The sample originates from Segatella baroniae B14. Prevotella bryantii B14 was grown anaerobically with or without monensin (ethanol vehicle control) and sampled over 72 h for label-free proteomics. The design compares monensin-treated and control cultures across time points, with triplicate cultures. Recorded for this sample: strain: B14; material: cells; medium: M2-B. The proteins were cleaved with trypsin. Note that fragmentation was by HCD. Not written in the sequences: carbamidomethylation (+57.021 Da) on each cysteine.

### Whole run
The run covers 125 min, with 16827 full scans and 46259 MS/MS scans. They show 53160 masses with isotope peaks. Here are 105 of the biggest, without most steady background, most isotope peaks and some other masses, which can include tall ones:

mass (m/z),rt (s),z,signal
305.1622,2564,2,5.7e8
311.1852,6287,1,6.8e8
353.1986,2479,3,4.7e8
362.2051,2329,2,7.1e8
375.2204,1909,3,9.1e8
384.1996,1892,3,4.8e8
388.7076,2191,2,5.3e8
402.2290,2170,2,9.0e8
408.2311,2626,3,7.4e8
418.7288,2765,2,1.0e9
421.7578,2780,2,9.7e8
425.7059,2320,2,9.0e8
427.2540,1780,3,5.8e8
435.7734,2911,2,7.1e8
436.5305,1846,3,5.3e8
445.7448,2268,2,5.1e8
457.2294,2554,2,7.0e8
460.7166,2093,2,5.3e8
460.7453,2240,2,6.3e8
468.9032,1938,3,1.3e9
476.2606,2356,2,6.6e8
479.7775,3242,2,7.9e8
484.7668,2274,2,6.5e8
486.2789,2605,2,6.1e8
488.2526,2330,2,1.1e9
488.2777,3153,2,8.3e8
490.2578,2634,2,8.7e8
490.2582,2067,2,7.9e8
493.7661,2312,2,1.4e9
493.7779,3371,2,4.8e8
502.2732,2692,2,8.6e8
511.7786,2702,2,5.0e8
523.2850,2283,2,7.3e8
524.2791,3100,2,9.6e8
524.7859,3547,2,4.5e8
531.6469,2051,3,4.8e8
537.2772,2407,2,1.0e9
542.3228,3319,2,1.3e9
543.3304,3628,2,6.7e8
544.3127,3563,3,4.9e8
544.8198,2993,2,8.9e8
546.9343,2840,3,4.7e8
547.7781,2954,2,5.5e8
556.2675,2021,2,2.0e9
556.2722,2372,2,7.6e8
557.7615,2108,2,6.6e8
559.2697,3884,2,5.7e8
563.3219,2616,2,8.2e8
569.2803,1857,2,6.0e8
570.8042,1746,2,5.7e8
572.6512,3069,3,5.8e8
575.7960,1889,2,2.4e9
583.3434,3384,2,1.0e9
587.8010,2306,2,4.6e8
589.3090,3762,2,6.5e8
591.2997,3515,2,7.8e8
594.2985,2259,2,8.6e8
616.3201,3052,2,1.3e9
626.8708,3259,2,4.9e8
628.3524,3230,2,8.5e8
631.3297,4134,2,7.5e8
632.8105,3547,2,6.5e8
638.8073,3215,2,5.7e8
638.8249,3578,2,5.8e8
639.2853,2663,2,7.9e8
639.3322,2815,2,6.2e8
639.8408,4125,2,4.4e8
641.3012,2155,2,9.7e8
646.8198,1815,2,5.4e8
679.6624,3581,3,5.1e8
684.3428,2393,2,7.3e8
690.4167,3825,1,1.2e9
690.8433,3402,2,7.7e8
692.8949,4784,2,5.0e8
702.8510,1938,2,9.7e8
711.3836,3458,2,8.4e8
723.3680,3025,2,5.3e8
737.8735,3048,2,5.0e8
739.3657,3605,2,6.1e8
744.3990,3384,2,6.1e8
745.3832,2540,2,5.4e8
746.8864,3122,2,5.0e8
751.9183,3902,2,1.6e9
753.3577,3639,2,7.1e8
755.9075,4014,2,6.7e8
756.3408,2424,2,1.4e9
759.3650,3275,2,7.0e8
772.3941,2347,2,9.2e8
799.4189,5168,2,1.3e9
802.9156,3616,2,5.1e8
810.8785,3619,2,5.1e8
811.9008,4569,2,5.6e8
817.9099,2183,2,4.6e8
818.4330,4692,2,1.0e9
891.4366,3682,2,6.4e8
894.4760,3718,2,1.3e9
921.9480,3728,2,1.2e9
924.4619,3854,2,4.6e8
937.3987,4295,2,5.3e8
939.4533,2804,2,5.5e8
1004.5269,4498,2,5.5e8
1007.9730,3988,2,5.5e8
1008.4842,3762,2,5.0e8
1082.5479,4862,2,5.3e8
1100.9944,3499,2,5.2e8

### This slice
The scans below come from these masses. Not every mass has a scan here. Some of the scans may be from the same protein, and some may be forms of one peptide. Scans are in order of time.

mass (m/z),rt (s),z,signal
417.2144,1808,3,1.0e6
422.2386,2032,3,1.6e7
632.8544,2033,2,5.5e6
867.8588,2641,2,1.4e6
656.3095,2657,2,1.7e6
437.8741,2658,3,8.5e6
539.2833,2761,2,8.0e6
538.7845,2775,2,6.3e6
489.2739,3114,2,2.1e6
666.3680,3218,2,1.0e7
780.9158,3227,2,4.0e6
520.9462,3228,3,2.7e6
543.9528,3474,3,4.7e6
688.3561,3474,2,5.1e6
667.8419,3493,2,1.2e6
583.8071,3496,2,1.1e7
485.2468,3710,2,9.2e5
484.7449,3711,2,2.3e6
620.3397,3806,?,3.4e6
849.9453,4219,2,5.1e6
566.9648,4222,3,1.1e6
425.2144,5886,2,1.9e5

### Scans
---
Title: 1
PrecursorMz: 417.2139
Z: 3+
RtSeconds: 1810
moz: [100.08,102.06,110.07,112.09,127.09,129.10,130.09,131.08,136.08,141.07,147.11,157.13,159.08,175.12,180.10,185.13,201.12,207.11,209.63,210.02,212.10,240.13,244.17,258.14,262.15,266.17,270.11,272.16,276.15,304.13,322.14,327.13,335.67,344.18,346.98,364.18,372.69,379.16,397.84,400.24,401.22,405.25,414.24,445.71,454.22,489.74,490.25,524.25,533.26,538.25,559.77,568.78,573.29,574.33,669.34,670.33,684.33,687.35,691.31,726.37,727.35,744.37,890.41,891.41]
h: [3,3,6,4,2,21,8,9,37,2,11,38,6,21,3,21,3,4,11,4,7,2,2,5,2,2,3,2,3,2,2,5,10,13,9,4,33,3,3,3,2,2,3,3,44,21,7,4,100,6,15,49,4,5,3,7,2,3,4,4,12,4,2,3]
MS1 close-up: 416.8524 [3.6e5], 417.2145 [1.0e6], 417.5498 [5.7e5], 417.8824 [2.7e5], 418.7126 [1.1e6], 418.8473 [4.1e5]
Matched peaks:
  175.12 y1
  209.63 y3(2+)
  687.35 y6
  344.18 y6(2+)
  744.37 y7
  372.69 y7(2+)
  454.22 y8(2+)
  489.74 y9(2+)
  533.26 y10(2+)
  568.78 y11(2+)
  185.13 b2
  272.16 b3
  400.24 y3-H2O
  401.22 y3-NH3
  669.34 y6-H2O
  670.33 y6-NH3
  335.67 y6-NH3(2+)
  726.37 y7-H2O
  727.35 y7-NH3
  364.18 y7-NH3(2+)
  890.41 y8-NH3
  445.71 y8-NH3(2+)
  524.25 y10-H2O(2+)
  559.77 y11-H2O(2+)
  157.13 a2
  244.17 a3
  131.08 int. AS-CO
  141.07 int. AS-H2O
  159.08 int. AS
  212.10 int. GPG
  270.11 int. PGD
  304.13 int. SAY-H2O
  322.14 int. SAY
  327.13 int. GPGD
  379.16 int. SAYG
  112.09 imm. R-NH3
  136.08 imm. Y
Suggested sequence: LASAYGPGDSRR
Est. probability: 0.99
Other contenders: none in contention
Source protein: RagB/SusD domain protein (PBR_0182, D8DZX5, Segatella baroniae)

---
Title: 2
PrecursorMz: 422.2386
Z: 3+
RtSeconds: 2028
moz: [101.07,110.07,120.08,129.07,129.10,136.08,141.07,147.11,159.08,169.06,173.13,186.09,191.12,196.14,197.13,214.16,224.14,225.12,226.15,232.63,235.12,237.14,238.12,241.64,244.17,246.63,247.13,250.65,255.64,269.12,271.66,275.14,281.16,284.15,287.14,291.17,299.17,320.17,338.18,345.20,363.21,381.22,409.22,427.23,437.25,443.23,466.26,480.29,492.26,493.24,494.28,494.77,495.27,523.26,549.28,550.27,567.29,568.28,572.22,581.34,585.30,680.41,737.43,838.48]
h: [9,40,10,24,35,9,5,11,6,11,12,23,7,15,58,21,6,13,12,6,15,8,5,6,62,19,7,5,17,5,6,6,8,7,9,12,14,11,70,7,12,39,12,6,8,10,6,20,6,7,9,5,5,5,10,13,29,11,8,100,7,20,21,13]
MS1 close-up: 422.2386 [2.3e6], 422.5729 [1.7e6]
Matched peaks:
  147.11 y1
  244.17 y2
  381.22 y3
  191.12 y3(2+)
  480.29 y4
  581.34 y5
  291.17 y5(2+)
  680.41 y6
  737.43 y7
  838.48 y8
  299.17 b3
  427.23 b4
  585.30 b6
  129.10 y1-H2O
  226.15 y2-H2O
  363.21 y3-H2O
  224.14 b2-H2O
  225.12 b2-NH3
  281.16 b3-H2O
  409.22 b4-H2O
  567.29 b6-H2O
  101.07 a1
  214.16 a2
  141.07 int. TG-H2O
  159.08 int. TG
  186.09 int. GQ
  235.12 int. HP
  237.14 int. VH
  269.12 int. GQT-H2O
  287.14 int. GQT
  320.17 int. TVH-H2O
  338.18 int. TVH
  437.25 int. VTVH
  110.07 imm. H
Suggested sequence: QIGQTGVTVHPK
Est. probability: 0.99
Other contenders: none in contention
Source protein: Electron transfer flavoprotein, alpha subunit (etfA, D8DYC6, Segatella baroniae)

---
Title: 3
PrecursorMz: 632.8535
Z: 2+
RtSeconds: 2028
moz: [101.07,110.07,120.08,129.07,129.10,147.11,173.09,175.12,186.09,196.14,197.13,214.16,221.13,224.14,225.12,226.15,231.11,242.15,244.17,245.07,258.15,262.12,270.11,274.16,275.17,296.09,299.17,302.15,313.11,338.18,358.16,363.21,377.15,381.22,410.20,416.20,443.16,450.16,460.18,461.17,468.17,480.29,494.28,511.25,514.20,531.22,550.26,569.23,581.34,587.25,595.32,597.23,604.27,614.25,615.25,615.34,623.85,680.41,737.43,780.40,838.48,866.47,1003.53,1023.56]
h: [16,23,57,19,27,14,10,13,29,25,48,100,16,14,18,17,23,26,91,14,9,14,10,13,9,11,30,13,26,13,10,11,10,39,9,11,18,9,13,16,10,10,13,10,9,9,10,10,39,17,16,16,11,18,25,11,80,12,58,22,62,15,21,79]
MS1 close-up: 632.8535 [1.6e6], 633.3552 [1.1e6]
Same neutral mass as scan 2, at another charge and at about the same time. Shared peaks include scan 2's y1, y2, y3, y4, y5, y6, y7 and y8.
Matched peaks:
  147.11 y1
  244.17 y2
  381.22 y3
  480.29 y4
  581.34 y5
  680.41 y6
  737.43 y7
  838.48 y8
  1023.56 y10
  242.15 b2
  299.17 b3
  129.10 y1-H2O
  226.15 y2-H2O
  363.21 y3-H2O
  224.14 b2-H2O
  225.12 b2-NH3
  410.20 b4-NH3
  511.25 b5-NH3
  866.47 b9-H2O
  1003.53 b10-H2O
  101.07 a1
  214.16 a2
  623.85 prec-H2O(2+)
  186.09 int. GQ
  258.15 int. TGV
  338.18 int. TVH
  110.07 imm. H
Suggested sequence: QIGQTGVTVHPK
Est. probability: 0.99
Other contenders: none in contention
Source protein: Electron transfer flavoprotein, alpha subunit (etfA, D8DYC6, Segatella baroniae)

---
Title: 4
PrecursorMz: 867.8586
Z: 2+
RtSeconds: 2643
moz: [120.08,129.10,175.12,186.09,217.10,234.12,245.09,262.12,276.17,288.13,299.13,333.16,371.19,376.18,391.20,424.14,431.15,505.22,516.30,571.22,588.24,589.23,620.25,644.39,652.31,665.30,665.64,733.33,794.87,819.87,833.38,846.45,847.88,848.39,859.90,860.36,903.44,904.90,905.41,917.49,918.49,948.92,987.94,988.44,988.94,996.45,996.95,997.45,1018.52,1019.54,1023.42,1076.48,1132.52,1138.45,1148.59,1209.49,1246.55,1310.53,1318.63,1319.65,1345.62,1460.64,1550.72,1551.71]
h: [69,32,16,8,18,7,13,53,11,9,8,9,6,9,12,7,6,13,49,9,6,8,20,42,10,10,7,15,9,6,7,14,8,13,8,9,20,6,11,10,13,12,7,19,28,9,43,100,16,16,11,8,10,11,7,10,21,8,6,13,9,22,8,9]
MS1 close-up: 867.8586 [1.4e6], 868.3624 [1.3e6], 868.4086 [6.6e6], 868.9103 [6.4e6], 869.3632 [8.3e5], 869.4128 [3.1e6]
Matched peaks:
  175.12 y1
  860.36 y8
  1023.42 y9
  1138.45 y10
  1209.49 y11
  1310.53 y12
  262.12 b2
  245.09 b2-NH3
  234.12 a2
  120.08 imm. F
Suggested sequence: FNYTADYNGNNDGNR
Est. probability: 0.99
Other contenders: none in contention
Source protein: RagB/SusD domain protein (PBR_0182, D8DZX5, Segatella baroniae)

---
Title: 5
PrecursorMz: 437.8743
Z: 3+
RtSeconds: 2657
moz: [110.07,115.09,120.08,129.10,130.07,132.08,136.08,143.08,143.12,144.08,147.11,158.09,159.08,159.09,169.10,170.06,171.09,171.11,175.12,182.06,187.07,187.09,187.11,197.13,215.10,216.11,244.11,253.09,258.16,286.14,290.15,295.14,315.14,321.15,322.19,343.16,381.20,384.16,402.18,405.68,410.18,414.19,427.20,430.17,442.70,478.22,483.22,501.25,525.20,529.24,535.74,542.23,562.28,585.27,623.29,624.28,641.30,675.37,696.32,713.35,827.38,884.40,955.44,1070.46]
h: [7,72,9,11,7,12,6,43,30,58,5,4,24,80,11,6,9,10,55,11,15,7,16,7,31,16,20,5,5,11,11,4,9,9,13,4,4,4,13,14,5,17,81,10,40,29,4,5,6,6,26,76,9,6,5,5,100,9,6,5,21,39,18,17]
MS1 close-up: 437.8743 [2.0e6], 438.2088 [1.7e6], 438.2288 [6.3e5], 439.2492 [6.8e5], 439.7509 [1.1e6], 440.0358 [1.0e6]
Matched peaks:
  175.12 y1
  290.15 y2
  427.20 y3
  542.23 y4
  641.30 y5
  321.15 y5(2+)
  827.38 y6
  414.19 y6(2+)
  884.40 y7
  442.70 y7(2+)
  955.44 y8
  478.22 y8(2+)
  1070.46 y9
  535.74 y9(2+)
  585.27 y10(2+)
  143.08 b2
  158.09 y1-NH3
  410.18 y3-NH3
  525.20 y4-NH3
  623.29 y5-H2O
  624.28 y5-NH3
  405.68 y6-NH3(2+)
  115.09 a2
  143.12 int. AV-CO
  159.08 int. DA-CO
  171.11 int. AV
  187.07 int. DA
  187.11 int. VD-CO
  215.10 int. VD
  253.09 int. DH
  286.14 int. AVD
  343.16 int. VDAG
  430.17 int. DAGW
  110.07 imm. H
  159.09 imm. W
Suggested sequence: AAVDAGWVDHDR
Est. probability: 0.99
Other contenders: none in contention
Source protein: Electron transfer flavoprotein, alpha subunit (etfA, D8DYC6, Segatella baroniae)

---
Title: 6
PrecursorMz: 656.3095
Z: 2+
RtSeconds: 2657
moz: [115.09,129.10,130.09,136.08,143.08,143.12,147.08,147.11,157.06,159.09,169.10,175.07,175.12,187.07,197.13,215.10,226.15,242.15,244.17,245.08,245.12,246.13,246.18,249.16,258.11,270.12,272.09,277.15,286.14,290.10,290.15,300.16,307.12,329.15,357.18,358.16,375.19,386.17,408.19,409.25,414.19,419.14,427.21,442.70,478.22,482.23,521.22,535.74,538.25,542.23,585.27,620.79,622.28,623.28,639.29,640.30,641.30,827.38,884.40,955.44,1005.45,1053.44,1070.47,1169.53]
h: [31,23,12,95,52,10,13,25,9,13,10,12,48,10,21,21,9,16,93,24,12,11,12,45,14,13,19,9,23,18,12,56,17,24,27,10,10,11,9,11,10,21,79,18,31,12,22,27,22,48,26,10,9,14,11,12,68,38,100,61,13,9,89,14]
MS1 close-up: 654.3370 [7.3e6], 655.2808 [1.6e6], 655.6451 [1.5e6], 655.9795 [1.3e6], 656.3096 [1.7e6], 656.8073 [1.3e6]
Same neutral mass as scan 5, in a different charge state and at about the same time. Recurring here: that scan's y6(2+), y7, y7(2+), y8, y8(2+), y9, y9(2+) and y10(2+).
Matched peaks:
  175.12 y1
  290.15 y2
  427.21 y3
  542.23 y4
  641.30 y5
  827.38 y6
  414.19 y6(2+)
  884.40 y7
  442.70 y7(2+)
  955.44 y8
  478.22 y8(2+)
  1070.47 y9
  535.74 y9(2+)
  1169.53 y10
  585.27 y10(2+)
  620.79 y11(2+)
  143.08 b2
  242.15 b3
  357.18 b4
  1053.44 y9-NH3
  115.09 a2
  187.07 int. DA
  215.10 int. VD
  286.14 int. AVD
  159.09 imm. W
Suggested sequence: AAVDAGWVDHDR
Est. probability: 0.99
Other contenders: none in contention
Source protein: Electron transfer flavoprotein, alpha subunit (etfA, D8DYC6, Segatella baroniae)

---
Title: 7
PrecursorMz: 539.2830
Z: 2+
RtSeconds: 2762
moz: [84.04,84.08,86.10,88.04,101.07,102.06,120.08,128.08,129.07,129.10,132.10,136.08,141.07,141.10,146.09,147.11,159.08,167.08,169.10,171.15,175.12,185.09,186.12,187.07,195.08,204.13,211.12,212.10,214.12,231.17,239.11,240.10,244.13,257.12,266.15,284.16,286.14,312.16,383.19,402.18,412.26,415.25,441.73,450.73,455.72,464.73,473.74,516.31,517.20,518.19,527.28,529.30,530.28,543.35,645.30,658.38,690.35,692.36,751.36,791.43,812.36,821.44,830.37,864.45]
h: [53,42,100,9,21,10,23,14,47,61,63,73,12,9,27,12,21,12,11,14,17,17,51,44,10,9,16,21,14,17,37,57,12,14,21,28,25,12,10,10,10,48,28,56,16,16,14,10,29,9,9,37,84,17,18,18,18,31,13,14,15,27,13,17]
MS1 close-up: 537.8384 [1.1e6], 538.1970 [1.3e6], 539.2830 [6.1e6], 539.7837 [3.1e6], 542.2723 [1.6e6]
Matched peaks:
  147.11 y1
  529.30 y5
  692.36 y6
  791.43 y7
  187.07 b2
  286.14 b3
  129.10 y1-H2O
  159.08 a2
  312.16 int. PDV
  383.19 int. PDVA
  84.04 imm. E-H2O
  84.08 imm. K-NH3
  88.04 imm. D
  102.06 imm. E
  136.08 imm. Y
Suggested sequence: GEVVYPDVAK isolated at M+1
Est. probability: 0.75
Other contenders: none in contention
Source protein: Electron transfer flavoprotein, alpha subunit (etfA, D8DYC6, Segatella baroniae), if the peptide is right

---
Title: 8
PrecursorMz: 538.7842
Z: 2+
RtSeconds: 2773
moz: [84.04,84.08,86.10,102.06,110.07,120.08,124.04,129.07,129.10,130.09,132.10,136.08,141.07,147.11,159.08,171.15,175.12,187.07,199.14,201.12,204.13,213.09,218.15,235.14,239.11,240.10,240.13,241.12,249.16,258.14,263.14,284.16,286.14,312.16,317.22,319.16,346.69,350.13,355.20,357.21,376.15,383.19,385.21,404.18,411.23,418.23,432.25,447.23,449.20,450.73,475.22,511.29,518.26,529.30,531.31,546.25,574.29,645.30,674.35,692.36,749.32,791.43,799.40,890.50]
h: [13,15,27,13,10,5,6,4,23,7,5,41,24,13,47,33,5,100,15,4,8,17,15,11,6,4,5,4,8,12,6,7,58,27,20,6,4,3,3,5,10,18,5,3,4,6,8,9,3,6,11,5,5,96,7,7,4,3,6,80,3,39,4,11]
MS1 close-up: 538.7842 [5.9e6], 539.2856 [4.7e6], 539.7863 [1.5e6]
Matched peaks:
  147.11 y1
  218.15 y2
  317.22 y3
  432.25 y4
  529.30 y5
  692.36 y6
  346.69 y6(2+)
  791.43 y7
  890.50 y8
  187.07 b2
  286.14 b3
  385.21 b4
  129.10 y1-H2O
  130.09 y1-NH3
  201.12 y2-NH3
  511.29 y5-H2O
  674.35 y6-H2O
  159.08 a2
  258.14 a3
  357.21 a4
  171.15 int. VV-CO
  199.14 int. VV
  213.09 int. PD
  235.14 int. VY-CO
  263.14 int. VY
  312.16 int. PDV
  376.15 int. YPD
  383.19 int. PDVA
  475.22 int. VYPD
  84.04 imm. E-H2O
  84.08 imm. K-NH3
  102.06 imm. E
  136.08 imm. Y
Suggested sequence: GEVVYPDVAK
Est. probability: 0.99
Other contenders: none in contention
Source protein: Electron transfer flavoprotein, alpha subunit (etfA, D8DYC6, Segatella baroniae)

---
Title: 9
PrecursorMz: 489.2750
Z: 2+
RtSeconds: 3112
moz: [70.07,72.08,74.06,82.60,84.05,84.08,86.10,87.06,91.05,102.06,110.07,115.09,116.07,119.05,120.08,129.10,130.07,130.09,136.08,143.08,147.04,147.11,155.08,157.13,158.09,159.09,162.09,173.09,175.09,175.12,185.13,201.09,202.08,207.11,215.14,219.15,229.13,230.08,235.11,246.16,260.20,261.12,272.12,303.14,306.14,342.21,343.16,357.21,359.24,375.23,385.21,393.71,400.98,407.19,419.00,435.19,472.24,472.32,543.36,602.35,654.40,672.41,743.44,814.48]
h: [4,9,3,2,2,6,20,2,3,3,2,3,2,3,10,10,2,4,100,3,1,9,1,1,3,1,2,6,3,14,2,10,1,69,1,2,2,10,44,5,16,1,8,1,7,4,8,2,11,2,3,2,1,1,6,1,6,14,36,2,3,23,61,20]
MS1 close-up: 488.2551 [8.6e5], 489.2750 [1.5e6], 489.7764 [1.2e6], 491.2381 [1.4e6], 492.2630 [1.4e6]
Matched peaks:
  175.12 y1
  246.16 y2
  359.24 y3
  472.32 y4
  543.36 y5
  672.41 y6
  743.44 y7
  814.48 y8
  235.11 b2
  306.14 b3
  435.19 b4
  158.09 y1-NH3
  229.13 y2-NH3
  342.21 y3-NH3
  654.40 y6-H2O
  207.11 a2
  407.19 a4
  115.09 int. AA-CO
  143.08 int. AA
  157.13 int. AI-CO
  173.09 int. AE-CO
  185.13 int. AI
  201.09 int. AE
  272.12 int. AAE
  343.16 int. AAEA
  385.21 int. AEAI
  84.05 imm. E-H2O
  86.10 imm. L/I
  102.06 imm. E
  136.08 imm. Y
Suggested sequence: YAAEAILAR
Est. probability: 0.99
Other contenders: none in contention
Source protein: RagB/SusD domain protein (PBR_0182, D8DZX5, Segatella baroniae)

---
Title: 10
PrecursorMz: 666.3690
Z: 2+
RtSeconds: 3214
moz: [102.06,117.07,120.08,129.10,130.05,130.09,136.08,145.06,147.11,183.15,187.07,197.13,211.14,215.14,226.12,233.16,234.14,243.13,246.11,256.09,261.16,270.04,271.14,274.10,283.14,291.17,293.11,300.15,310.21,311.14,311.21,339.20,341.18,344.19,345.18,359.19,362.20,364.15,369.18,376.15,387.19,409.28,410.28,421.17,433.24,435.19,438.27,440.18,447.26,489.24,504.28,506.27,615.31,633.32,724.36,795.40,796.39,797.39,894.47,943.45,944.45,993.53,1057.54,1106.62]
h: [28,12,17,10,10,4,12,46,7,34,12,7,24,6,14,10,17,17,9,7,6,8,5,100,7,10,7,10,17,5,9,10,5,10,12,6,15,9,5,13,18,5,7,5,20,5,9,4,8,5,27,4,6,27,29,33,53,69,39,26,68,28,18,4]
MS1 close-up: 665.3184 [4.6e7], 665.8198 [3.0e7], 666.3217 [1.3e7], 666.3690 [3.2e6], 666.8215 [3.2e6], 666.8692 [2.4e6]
Matched peaks:
  147.11 y1
  234.14 y2
  291.17 y3
  447.26 y5
  724.36 y8
  795.40 y9
  894.47 y10
  993.53 y11
  1106.62 y12
  226.12 b3
  339.20 b4
  438.27 b5
  129.10 y1-H2O
  130.09 y1-NH3
  311.21 a4
  310.21 int. PIV
  409.28 int. PIVV
  136.08 imm. Y
Suggested sequence: GAPIVVAGGYGVGSK
Est. probability: 0.98
Other contenders: none in contention
Source protein: Electron transfer flavoprotein, alpha subunit (etfA, D8DYC6, Segatella baroniae)
Probably co-isolated: SGELFYEAAQSK/2 at m/z 665.32, with b2 145.06, b3 274.10, y3 362.20, b4 387.19, y4 433.24, y5 504.28, y6 633.32, y7 796.39, y8 943.45

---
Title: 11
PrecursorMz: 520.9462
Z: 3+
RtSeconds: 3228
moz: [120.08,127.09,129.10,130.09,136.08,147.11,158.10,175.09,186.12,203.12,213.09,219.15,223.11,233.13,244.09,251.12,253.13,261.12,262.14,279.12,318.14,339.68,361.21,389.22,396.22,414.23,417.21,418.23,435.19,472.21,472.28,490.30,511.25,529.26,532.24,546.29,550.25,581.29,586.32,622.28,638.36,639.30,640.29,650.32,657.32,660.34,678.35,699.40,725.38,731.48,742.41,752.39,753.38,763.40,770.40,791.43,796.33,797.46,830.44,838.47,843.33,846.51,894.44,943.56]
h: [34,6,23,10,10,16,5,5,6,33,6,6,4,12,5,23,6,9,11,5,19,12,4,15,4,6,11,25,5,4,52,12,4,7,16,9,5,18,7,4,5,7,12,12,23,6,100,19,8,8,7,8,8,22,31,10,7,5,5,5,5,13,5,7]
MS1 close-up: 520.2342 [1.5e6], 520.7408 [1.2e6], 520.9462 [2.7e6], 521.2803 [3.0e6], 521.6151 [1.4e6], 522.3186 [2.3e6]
Matched peaks:
  147.11 y1
  262.14 y2
  361.21 y3
  418.23 y4
  581.29 y5
  678.35 y6
  339.68 y6(2+)
  791.43 y7
  186.12 b2
  414.23 b4
  529.26 b5
  657.32 b6
  770.40 b7
  129.10 y1-H2O
  130.09 y1-NH3
  660.34 y6-H2O
  511.25 b5-H2O
  639.30 b6-H2O
  640.29 b6-NH3
  753.38 b7-NH3
  742.41 a7
  233.13 int. PY-CO
  244.09 int. DQ
  261.12 int. PY
  318.14 int. PYG
  417.21 int. PYGV
  435.19 int. YGVD
  472.21 int. VEDQ
  532.24 int. PYGVD
  136.08 imm. Y
Suggested sequence: GKVEDQILPYGVDK
Est. probability: 0.99
Other contenders: none in contention
Source protein: Electron transfer flavoprotein, alpha subunit (etfA, D8DYC6, Segatella baroniae)

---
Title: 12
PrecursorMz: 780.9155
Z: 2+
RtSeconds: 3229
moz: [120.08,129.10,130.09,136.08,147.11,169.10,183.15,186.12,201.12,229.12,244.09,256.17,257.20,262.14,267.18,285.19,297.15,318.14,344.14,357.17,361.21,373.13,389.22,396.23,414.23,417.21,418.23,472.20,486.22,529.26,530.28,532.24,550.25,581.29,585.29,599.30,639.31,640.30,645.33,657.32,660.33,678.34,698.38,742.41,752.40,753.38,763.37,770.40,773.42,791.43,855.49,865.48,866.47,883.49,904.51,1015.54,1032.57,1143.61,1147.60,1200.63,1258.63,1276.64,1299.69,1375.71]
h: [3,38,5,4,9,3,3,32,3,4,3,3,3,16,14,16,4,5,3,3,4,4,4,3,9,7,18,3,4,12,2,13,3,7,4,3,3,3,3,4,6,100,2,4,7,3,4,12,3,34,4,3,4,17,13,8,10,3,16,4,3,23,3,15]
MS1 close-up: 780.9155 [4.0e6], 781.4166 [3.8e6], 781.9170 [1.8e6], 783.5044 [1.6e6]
Same neutral mass as scan 11, in a different charge state and at about the same time. Recurring here: scan 11's b7, y1, y2, y3, y4, y5, y6 and y7.
Matched peaks:
  147.11 y1
  262.14 y2
  361.21 y3
  418.23 y4
  581.29 y5
  678.34 y6
  791.43 y7
  904.51 y8
  1032.57 y9
  1147.60 y10
  1276.64 y11
  1375.71 y12
  186.12 b2
  285.19 b3
  414.23 b4
  529.26 b5
  657.32 b6
  770.40 b7
  883.49 b8
  1143.61 b10
  1200.63 b11
  1299.69 b12
  129.10 y1-H2O
  130.09 y1-NH3
  660.33 y6-H2O
  773.42 y7-H2O
  1015.54 y9-NH3
  1258.63 y11-H2O
  169.10 b2-NH3
  267.18 b3-H2O
  639.31 b6-H2O
  640.30 b6-NH3
  753.38 b7-NH3
  865.48 b8-H2O
  866.47 b8-NH3
  257.20 a3
  742.41 a7
  855.49 a8
  201.12 int. VE-CO
  229.12 int. VE
  244.09 int. DQ
  318.14 int. PYG
  344.14 int. VED
  357.17 int. DQI
  373.13 int. EDQ
  417.21 int. PYGV
  472.20 int. VEDQ
  486.22 int. EDQI
  532.24 int. PYGVD
  136.08 imm. Y
Suggested sequence: GKVEDQILPYGVDK
Est. probability: 0.99
Other contenders: none in contention
Source protein: Electron transfer flavoprotein, alpha subunit (etfA, D8DYC6, Segatella baroniae)

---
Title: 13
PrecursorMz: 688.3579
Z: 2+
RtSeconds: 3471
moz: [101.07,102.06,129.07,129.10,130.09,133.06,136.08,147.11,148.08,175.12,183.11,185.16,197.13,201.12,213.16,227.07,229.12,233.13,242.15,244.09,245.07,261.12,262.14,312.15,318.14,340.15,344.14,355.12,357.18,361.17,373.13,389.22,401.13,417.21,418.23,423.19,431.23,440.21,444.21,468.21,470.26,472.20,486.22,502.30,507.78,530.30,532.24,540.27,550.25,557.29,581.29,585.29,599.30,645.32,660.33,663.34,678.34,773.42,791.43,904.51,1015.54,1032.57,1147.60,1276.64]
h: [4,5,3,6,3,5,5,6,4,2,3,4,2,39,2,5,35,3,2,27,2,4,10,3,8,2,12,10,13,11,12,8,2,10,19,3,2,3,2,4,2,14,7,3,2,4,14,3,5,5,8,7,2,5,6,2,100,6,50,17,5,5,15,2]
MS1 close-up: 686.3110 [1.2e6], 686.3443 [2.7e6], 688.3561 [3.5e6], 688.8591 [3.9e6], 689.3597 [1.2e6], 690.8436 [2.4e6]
Against scan 12, this peptide measures about 185.12 Da lighter. Recurring here: that scan's y4, y5, y6, y7, y8, y9, y10 and y11. Shifted by that mass: scan 12's b4 to 229.12 (b2 here), b5 to 344.14 (b3 here), b6 to 472.20 (b4 here), b7 to 585.29 (b5 here).
Matched peaks:
  147.11 y1
  262.14 y2
  418.23 y4
  581.29 y5
  678.34 y6
  791.43 y7
  904.51 y8
  1032.57 y9
  1147.60 y10
  1276.64 y11
  229.12 b2
  344.14 b3
  472.20 b4
  585.29 b5
  129.10 y1-H2O
  130.09 y1-NH3
  660.33 y6-H2O
  773.42 y7-H2O
  1015.54 y9-NH3
  507.78 y9-H2O(2+)
  201.12 a2
  444.21 a4
  557.29 a5
  233.13 int. PY-CO
  242.15 int. QI
  244.09 int. DQ
  261.12 int. PY
  318.14 int. PYG
  355.12 int. EDQ-H2O
  357.18 int. DQI
  373.13 int. EDQ
  417.21 int. PYGV
  431.23 int. LPYG
  486.22 int. EDQI
  532.24 int. PYGVD
  101.07 imm. Q
  102.06 imm. E
  136.08 imm. Y
Suggested sequence: VEDQILPYGVDK
Est. probability: 0.99
Other contenders: none in contention
Source protein: Electron transfer flavoprotein, alpha subunit (etfA, D8DYC6, Segatella baroniae)

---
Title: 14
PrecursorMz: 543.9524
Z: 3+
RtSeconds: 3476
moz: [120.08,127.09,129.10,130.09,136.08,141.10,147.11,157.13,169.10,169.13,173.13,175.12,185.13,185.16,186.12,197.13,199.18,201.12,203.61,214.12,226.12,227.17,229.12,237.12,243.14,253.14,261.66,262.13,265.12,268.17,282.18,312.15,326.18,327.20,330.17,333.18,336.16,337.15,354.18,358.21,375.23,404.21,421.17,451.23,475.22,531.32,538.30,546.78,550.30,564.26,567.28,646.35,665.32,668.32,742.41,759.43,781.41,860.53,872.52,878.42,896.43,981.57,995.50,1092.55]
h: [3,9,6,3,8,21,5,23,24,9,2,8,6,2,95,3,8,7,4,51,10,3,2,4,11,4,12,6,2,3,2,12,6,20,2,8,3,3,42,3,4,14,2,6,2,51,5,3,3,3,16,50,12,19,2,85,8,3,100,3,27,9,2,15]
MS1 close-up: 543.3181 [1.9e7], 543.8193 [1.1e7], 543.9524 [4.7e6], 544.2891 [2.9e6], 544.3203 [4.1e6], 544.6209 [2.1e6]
Matched peaks: none made
Suggested sequence: no reliable match
Part of the spectrum fits: NVIIDGVTVR/2 at m/z 543.32, with y1 175.12, b2 214.12, b3 327.20, y3 375.23, y5 531.32, y6 646.35, y7 759.43, y8 872.52

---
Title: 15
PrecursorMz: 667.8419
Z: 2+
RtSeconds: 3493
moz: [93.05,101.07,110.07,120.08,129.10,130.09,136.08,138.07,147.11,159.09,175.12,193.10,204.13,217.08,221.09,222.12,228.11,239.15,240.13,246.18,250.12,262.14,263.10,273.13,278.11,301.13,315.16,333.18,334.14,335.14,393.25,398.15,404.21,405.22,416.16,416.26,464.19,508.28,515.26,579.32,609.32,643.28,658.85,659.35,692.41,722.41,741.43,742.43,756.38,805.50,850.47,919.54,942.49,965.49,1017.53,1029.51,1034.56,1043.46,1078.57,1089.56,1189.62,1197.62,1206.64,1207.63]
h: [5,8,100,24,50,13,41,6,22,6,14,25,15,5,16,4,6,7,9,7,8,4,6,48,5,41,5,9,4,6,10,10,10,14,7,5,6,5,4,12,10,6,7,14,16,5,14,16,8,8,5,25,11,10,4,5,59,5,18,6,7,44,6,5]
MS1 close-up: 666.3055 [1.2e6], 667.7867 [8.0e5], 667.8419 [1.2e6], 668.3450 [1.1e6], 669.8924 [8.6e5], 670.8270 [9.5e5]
Matched peaks:
  175.12 y1
  416.26 y3
  579.32 y4
  692.41 y5
  805.50 y6
  919.54 y7
  1034.56 y8
  1197.62 y9
  301.13 b2
  416.16 b3
  643.28 b5
  1017.53 y8-NH3
  398.15 b3-H2O
  273.13 a2
  658.85 prec-H2O(2+)
  101.07 imm. Q
  110.07 imm. H
  136.08 imm. Y
Suggested sequence: HYDNLLYQIR
Est. probability: 0.99
Other contenders: none in contention
Source protein: Electron transfer flavoprotein, alpha subunit (etfA, D8DYC6, Segatella baroniae)

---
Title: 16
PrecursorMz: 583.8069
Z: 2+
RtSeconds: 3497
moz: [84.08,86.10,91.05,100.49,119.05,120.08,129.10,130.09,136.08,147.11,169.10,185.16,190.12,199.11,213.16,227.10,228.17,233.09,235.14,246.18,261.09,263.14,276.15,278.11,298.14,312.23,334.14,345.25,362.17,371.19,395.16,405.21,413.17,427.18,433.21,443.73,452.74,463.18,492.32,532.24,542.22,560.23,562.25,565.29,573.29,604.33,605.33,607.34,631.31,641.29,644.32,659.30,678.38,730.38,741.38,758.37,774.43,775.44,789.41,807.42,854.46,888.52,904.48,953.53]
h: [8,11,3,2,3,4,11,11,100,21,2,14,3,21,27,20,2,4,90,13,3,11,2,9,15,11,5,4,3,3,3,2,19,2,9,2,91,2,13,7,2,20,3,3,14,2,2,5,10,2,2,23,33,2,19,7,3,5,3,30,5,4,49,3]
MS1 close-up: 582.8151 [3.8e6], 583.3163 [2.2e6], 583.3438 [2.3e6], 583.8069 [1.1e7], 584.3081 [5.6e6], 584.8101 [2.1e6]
Matched peaks:
  147.11 y1
  246.18 y2
  345.25 y3
  492.32 y4
  607.34 y5
  678.38 y6
  807.42 y7
  904.48 y8
  452.74 y8(2+)
  263.14 b2
  129.10 y1-H2O
  130.09 y1-NH3
  228.17 y2-H2O
  789.41 y7-H2O
  443.73 y8-H2O(2+)
  235.14 a2
  199.11 int. PE-CO
  227.10 int. PE
  298.14 int. PEA
  334.14 int. ADF
  362.17 int. DFV
  413.17 int. PEAD
  433.21 int. ADFV
  463.18 int. EADF
  560.23 int. PEADF
  659.30 int. PEADFV
  84.08 imm. K-NH3
  120.08 imm. F
  136.08 imm. Y
Suggested sequence: YVPEADFVVK
Est. probability: 0.99
Other contenders: none in contention
Source protein: Electron transfer flavoprotein, alpha subunit (etfA, D8DYC6, Segatella baroniae)
Probably co-isolated: VLVLPAPAEEK/2 at m/z 583.34, with b2 213.16, y2 276.15, b3 312.23, y5 573.29, y7 741.38, y8 854.46, y9 953.53

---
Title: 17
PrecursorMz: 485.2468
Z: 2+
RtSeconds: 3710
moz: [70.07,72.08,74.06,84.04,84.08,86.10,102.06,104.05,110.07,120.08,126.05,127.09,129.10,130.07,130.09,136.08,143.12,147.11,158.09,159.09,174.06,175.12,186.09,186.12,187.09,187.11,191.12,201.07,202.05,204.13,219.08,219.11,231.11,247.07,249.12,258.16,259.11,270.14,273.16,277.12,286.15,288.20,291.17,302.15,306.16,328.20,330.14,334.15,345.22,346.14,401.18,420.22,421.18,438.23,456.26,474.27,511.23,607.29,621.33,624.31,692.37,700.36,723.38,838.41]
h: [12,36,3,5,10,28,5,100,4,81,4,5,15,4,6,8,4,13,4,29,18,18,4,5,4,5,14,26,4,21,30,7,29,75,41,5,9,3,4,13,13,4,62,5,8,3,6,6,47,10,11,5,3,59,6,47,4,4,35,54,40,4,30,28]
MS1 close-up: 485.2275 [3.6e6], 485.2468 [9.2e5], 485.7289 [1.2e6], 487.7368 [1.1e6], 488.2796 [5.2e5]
Matched peaks:
  175.12 y1
  288.20 y2
  345.22 y3
  474.27 y4
  621.33 y5
  692.37 y6
  420.22 y7(2+)
  277.12 b2
  158.09 y1-NH3
  328.20 y3-NH3
  456.26 y4-H2O
  259.11 b2-H2O
  330.14 b3-H2O
  102.06 a1
  249.12 a2
  84.04 imm. E-H2O
  86.10 imm. L/I
  120.08 imm. F
Suggested sequence: EFAFEGIR isolated at M+1
Est. probability: 0.99
Other contenders: none in contention
Source protein: RagB/SusD domain protein (PBR_0182, D8DZX5, Segatella baroniae)

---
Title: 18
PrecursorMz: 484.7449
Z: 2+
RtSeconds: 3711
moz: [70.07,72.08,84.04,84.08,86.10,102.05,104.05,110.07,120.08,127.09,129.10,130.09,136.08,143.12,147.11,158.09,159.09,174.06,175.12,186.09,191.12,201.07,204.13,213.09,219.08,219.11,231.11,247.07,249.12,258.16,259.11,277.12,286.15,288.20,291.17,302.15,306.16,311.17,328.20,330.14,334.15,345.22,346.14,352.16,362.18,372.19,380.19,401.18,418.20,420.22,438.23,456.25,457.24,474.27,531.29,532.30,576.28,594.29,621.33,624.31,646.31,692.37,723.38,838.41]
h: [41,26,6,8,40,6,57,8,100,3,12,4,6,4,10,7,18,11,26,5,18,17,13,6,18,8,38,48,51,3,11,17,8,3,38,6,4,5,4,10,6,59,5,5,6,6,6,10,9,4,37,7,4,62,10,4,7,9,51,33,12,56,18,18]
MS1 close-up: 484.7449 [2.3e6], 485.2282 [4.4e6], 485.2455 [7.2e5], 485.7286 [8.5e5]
Matched peaks:
  175.12 y1
  288.20 y2
  345.22 y3
  474.27 y4
  621.33 y5
  311.17 y5(2+)
  692.37 y6
  420.22 y7(2+)
  277.12 b2
  158.09 y1-NH3
  328.20 y3-NH3
  456.25 y4-H2O
  457.24 y4-NH3
  259.11 b2-H2O
  330.14 b3-H2O
  102.05 a1
  249.12 a2
  191.12 int. FA-CO
  219.11 int. FA
  84.04 imm. E-H2O
  86.10 imm. L/I
  120.08 imm. F
Suggested sequence: EFAFEGIR
Est. probability: 0.99
Other contenders: none in contention
Source protein: RagB/SusD domain protein (PBR_0182, D8DZX5, Segatella baroniae)

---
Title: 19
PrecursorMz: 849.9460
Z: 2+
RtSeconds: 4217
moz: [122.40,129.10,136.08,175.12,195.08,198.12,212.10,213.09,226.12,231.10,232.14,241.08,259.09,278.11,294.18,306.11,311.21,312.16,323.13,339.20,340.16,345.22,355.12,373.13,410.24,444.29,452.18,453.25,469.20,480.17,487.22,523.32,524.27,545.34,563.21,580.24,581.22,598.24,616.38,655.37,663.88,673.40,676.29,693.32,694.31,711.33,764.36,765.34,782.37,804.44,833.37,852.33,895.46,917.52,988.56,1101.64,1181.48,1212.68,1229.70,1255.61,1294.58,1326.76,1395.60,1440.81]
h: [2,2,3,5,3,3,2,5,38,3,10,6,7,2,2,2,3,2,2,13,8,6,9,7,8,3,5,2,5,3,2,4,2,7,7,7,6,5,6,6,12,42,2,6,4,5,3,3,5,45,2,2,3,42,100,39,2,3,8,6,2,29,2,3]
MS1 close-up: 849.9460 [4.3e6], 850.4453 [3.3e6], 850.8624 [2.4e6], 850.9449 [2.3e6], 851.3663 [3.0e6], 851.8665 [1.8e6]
Matched peaks:
  175.12 y1
  232.14 y2
  345.22 y3
  444.29 y4
  545.34 y5
  616.38 y6
  673.40 y7
  804.44 y8
  917.52 y9
  988.56 y10
  1101.64 y11
  1229.70 y12
  1326.76 y13
  663.88 y13(2+)
  1440.81 y14
  259.09 b2
  373.13 b3
  598.24 b5
  711.33 b6
  782.37 b7
  895.46 b8
  1212.68 y12-NH3
  655.37 y13-NH3(2+)
  241.08 b2-H2O
  355.12 b3-H2O
  452.18 b4-H2O
  580.24 b5-H2O
  581.22 b5-NH3
  693.32 b6-H2O
  694.31 b6-NH3
  764.36 b7-H2O
  765.34 b7-NH3
  231.10 a2
  198.12 int. PQ-CO
  212.10 int. NP
  226.12 int. PQ
  339.20 int. PQI
  340.16 int. NPQ
  410.24 int. PQIA
  453.25 int. NPQI
  469.20 int. ENPQ
  523.32 int. PQIAL
Suggested sequence: EENPQIALMGATVIGR
Est. probability: 0.99
Other contenders: none in contention
Source protein: Electron transfer flavoprotein, alpha subunit (etfA, D8DYC6, Segatella baroniae)

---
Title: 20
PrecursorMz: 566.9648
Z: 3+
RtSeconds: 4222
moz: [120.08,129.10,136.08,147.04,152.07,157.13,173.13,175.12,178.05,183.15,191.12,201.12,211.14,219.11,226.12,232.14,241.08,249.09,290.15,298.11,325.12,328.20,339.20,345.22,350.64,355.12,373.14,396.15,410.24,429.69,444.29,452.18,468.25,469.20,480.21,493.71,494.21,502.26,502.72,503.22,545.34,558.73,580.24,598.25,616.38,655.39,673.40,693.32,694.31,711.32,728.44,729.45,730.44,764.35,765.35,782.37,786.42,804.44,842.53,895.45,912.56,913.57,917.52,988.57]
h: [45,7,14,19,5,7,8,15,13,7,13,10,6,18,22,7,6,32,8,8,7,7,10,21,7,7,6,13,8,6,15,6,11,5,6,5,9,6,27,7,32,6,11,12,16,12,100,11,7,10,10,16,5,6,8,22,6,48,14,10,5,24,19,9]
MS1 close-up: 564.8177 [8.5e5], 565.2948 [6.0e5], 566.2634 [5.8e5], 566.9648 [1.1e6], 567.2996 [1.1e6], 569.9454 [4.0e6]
Same neutral mass as scan 19, at another charge and at about the same time. Recurring here: scan 19's y3, y4, y5, y6, y7, y8, y9 and y10.
Matched peaks:
  175.12 y1
  232.14 y2
  345.22 y3
  444.29 y4
  545.34 y5
  616.38 y6
  673.40 y7
  804.44 y8
  917.52 y9
  988.57 y10
  373.14 b3
  598.25 b5
  711.32 b6
  782.37 b7
  895.45 b8
  328.20 y3-NH3
  655.39 y7-H2O
  241.08 b2-H2O
  355.12 b3-H2O
  452.18 b4-H2O
  580.24 b5-H2O
  693.32 b6-H2O
  694.31 b6-NH3
  764.35 b7-H2O
  765.35 b7-NH3
  173.13 int. TV-CO
  201.12 int. TV
  226.12 int. PQ
  339.20 int. PQI
  410.24 int. PQIA
  469.20 int. ENPQ
Suggested sequence: EENPQIALMGATVIGR
Est. probability: 0.99
Other contenders: none in contention
Source protein: Electron transfer flavoprotein, alpha subunit (etfA, D8DYC6, Segatella baroniae)

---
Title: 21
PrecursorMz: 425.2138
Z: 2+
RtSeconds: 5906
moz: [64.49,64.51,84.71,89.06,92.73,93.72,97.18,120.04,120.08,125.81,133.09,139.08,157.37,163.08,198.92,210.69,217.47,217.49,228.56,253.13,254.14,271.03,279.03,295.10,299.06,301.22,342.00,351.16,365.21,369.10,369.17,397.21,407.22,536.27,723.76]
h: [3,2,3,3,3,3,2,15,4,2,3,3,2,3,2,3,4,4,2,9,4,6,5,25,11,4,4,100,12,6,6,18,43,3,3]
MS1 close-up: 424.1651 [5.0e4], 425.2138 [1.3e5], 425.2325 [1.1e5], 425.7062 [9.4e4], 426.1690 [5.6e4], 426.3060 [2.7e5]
Matched peaks: none made
Suggested sequence: no reliable match

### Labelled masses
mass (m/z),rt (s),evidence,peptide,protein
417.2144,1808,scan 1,LASAYGPGDSRR,RagB/SusD domain protein (D8DZX5)
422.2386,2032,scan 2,QIGQTGVTVHPK,etfA
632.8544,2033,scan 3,QIGQTGVTVHPK,etfA
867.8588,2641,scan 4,FNYTADYNGNNDGNR,RagB/SusD domain protein (D8DZX5)
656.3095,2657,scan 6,AAVDAGWVDHDR,etfA
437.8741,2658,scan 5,AAVDAGWVDHDR,etfA
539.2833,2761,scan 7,GEVVYPDVAK isolated at M+1 (uncertain),"etfA, if the peptide is right"
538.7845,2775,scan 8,GEVVYPDVAK,etfA
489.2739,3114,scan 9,YAAEAILAR,RagB/SusD domain protein (D8DZX5)
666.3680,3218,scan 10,GAPIVVAGGYGVGSK,etfA
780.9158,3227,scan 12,GKVEDQILPYGVDK,etfA
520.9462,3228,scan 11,GKVEDQILPYGVDK,etfA
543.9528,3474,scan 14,unknown,-
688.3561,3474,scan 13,VEDQILPYGVDK,etfA
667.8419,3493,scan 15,HYDNLLYQIR,etfA
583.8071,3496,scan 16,YVPEADFVVK,etfA
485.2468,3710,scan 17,EFAFEGIR isolated at M+1,RagB/SusD domain protein (D8DZX5)
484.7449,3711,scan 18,EFAFEGIR,RagB/SusD domain protein (D8DZX5)
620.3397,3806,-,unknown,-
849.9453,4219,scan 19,EENPQIALMGATVIGR,etfA
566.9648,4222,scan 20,EENPQIALMGATVIGR,etfA
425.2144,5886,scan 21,unknown,-

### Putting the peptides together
- Scans 1, 4, 9, 17 and 18: 4 peptides of RagB/SusD domain protein (PBR_0182, D8DZX5, Segatella baroniae). These scans cover residues 222-230, 313-327, 357-368 and 491-498 of its 564 residues.
- Scans 2, 3, 5, 6, 8, 10, 11, 12, 13, 15, 16, 19 and 20: 9 peptides of Electron transfer flavoprotein, alpha subunit (etfA, D8DYC6, Segatella baroniae). These scans cover residues 48-61, 88-103, 137-146, 185-204, 219-233 and 255-278 of its 340 residues. Scan 7 may belong here too.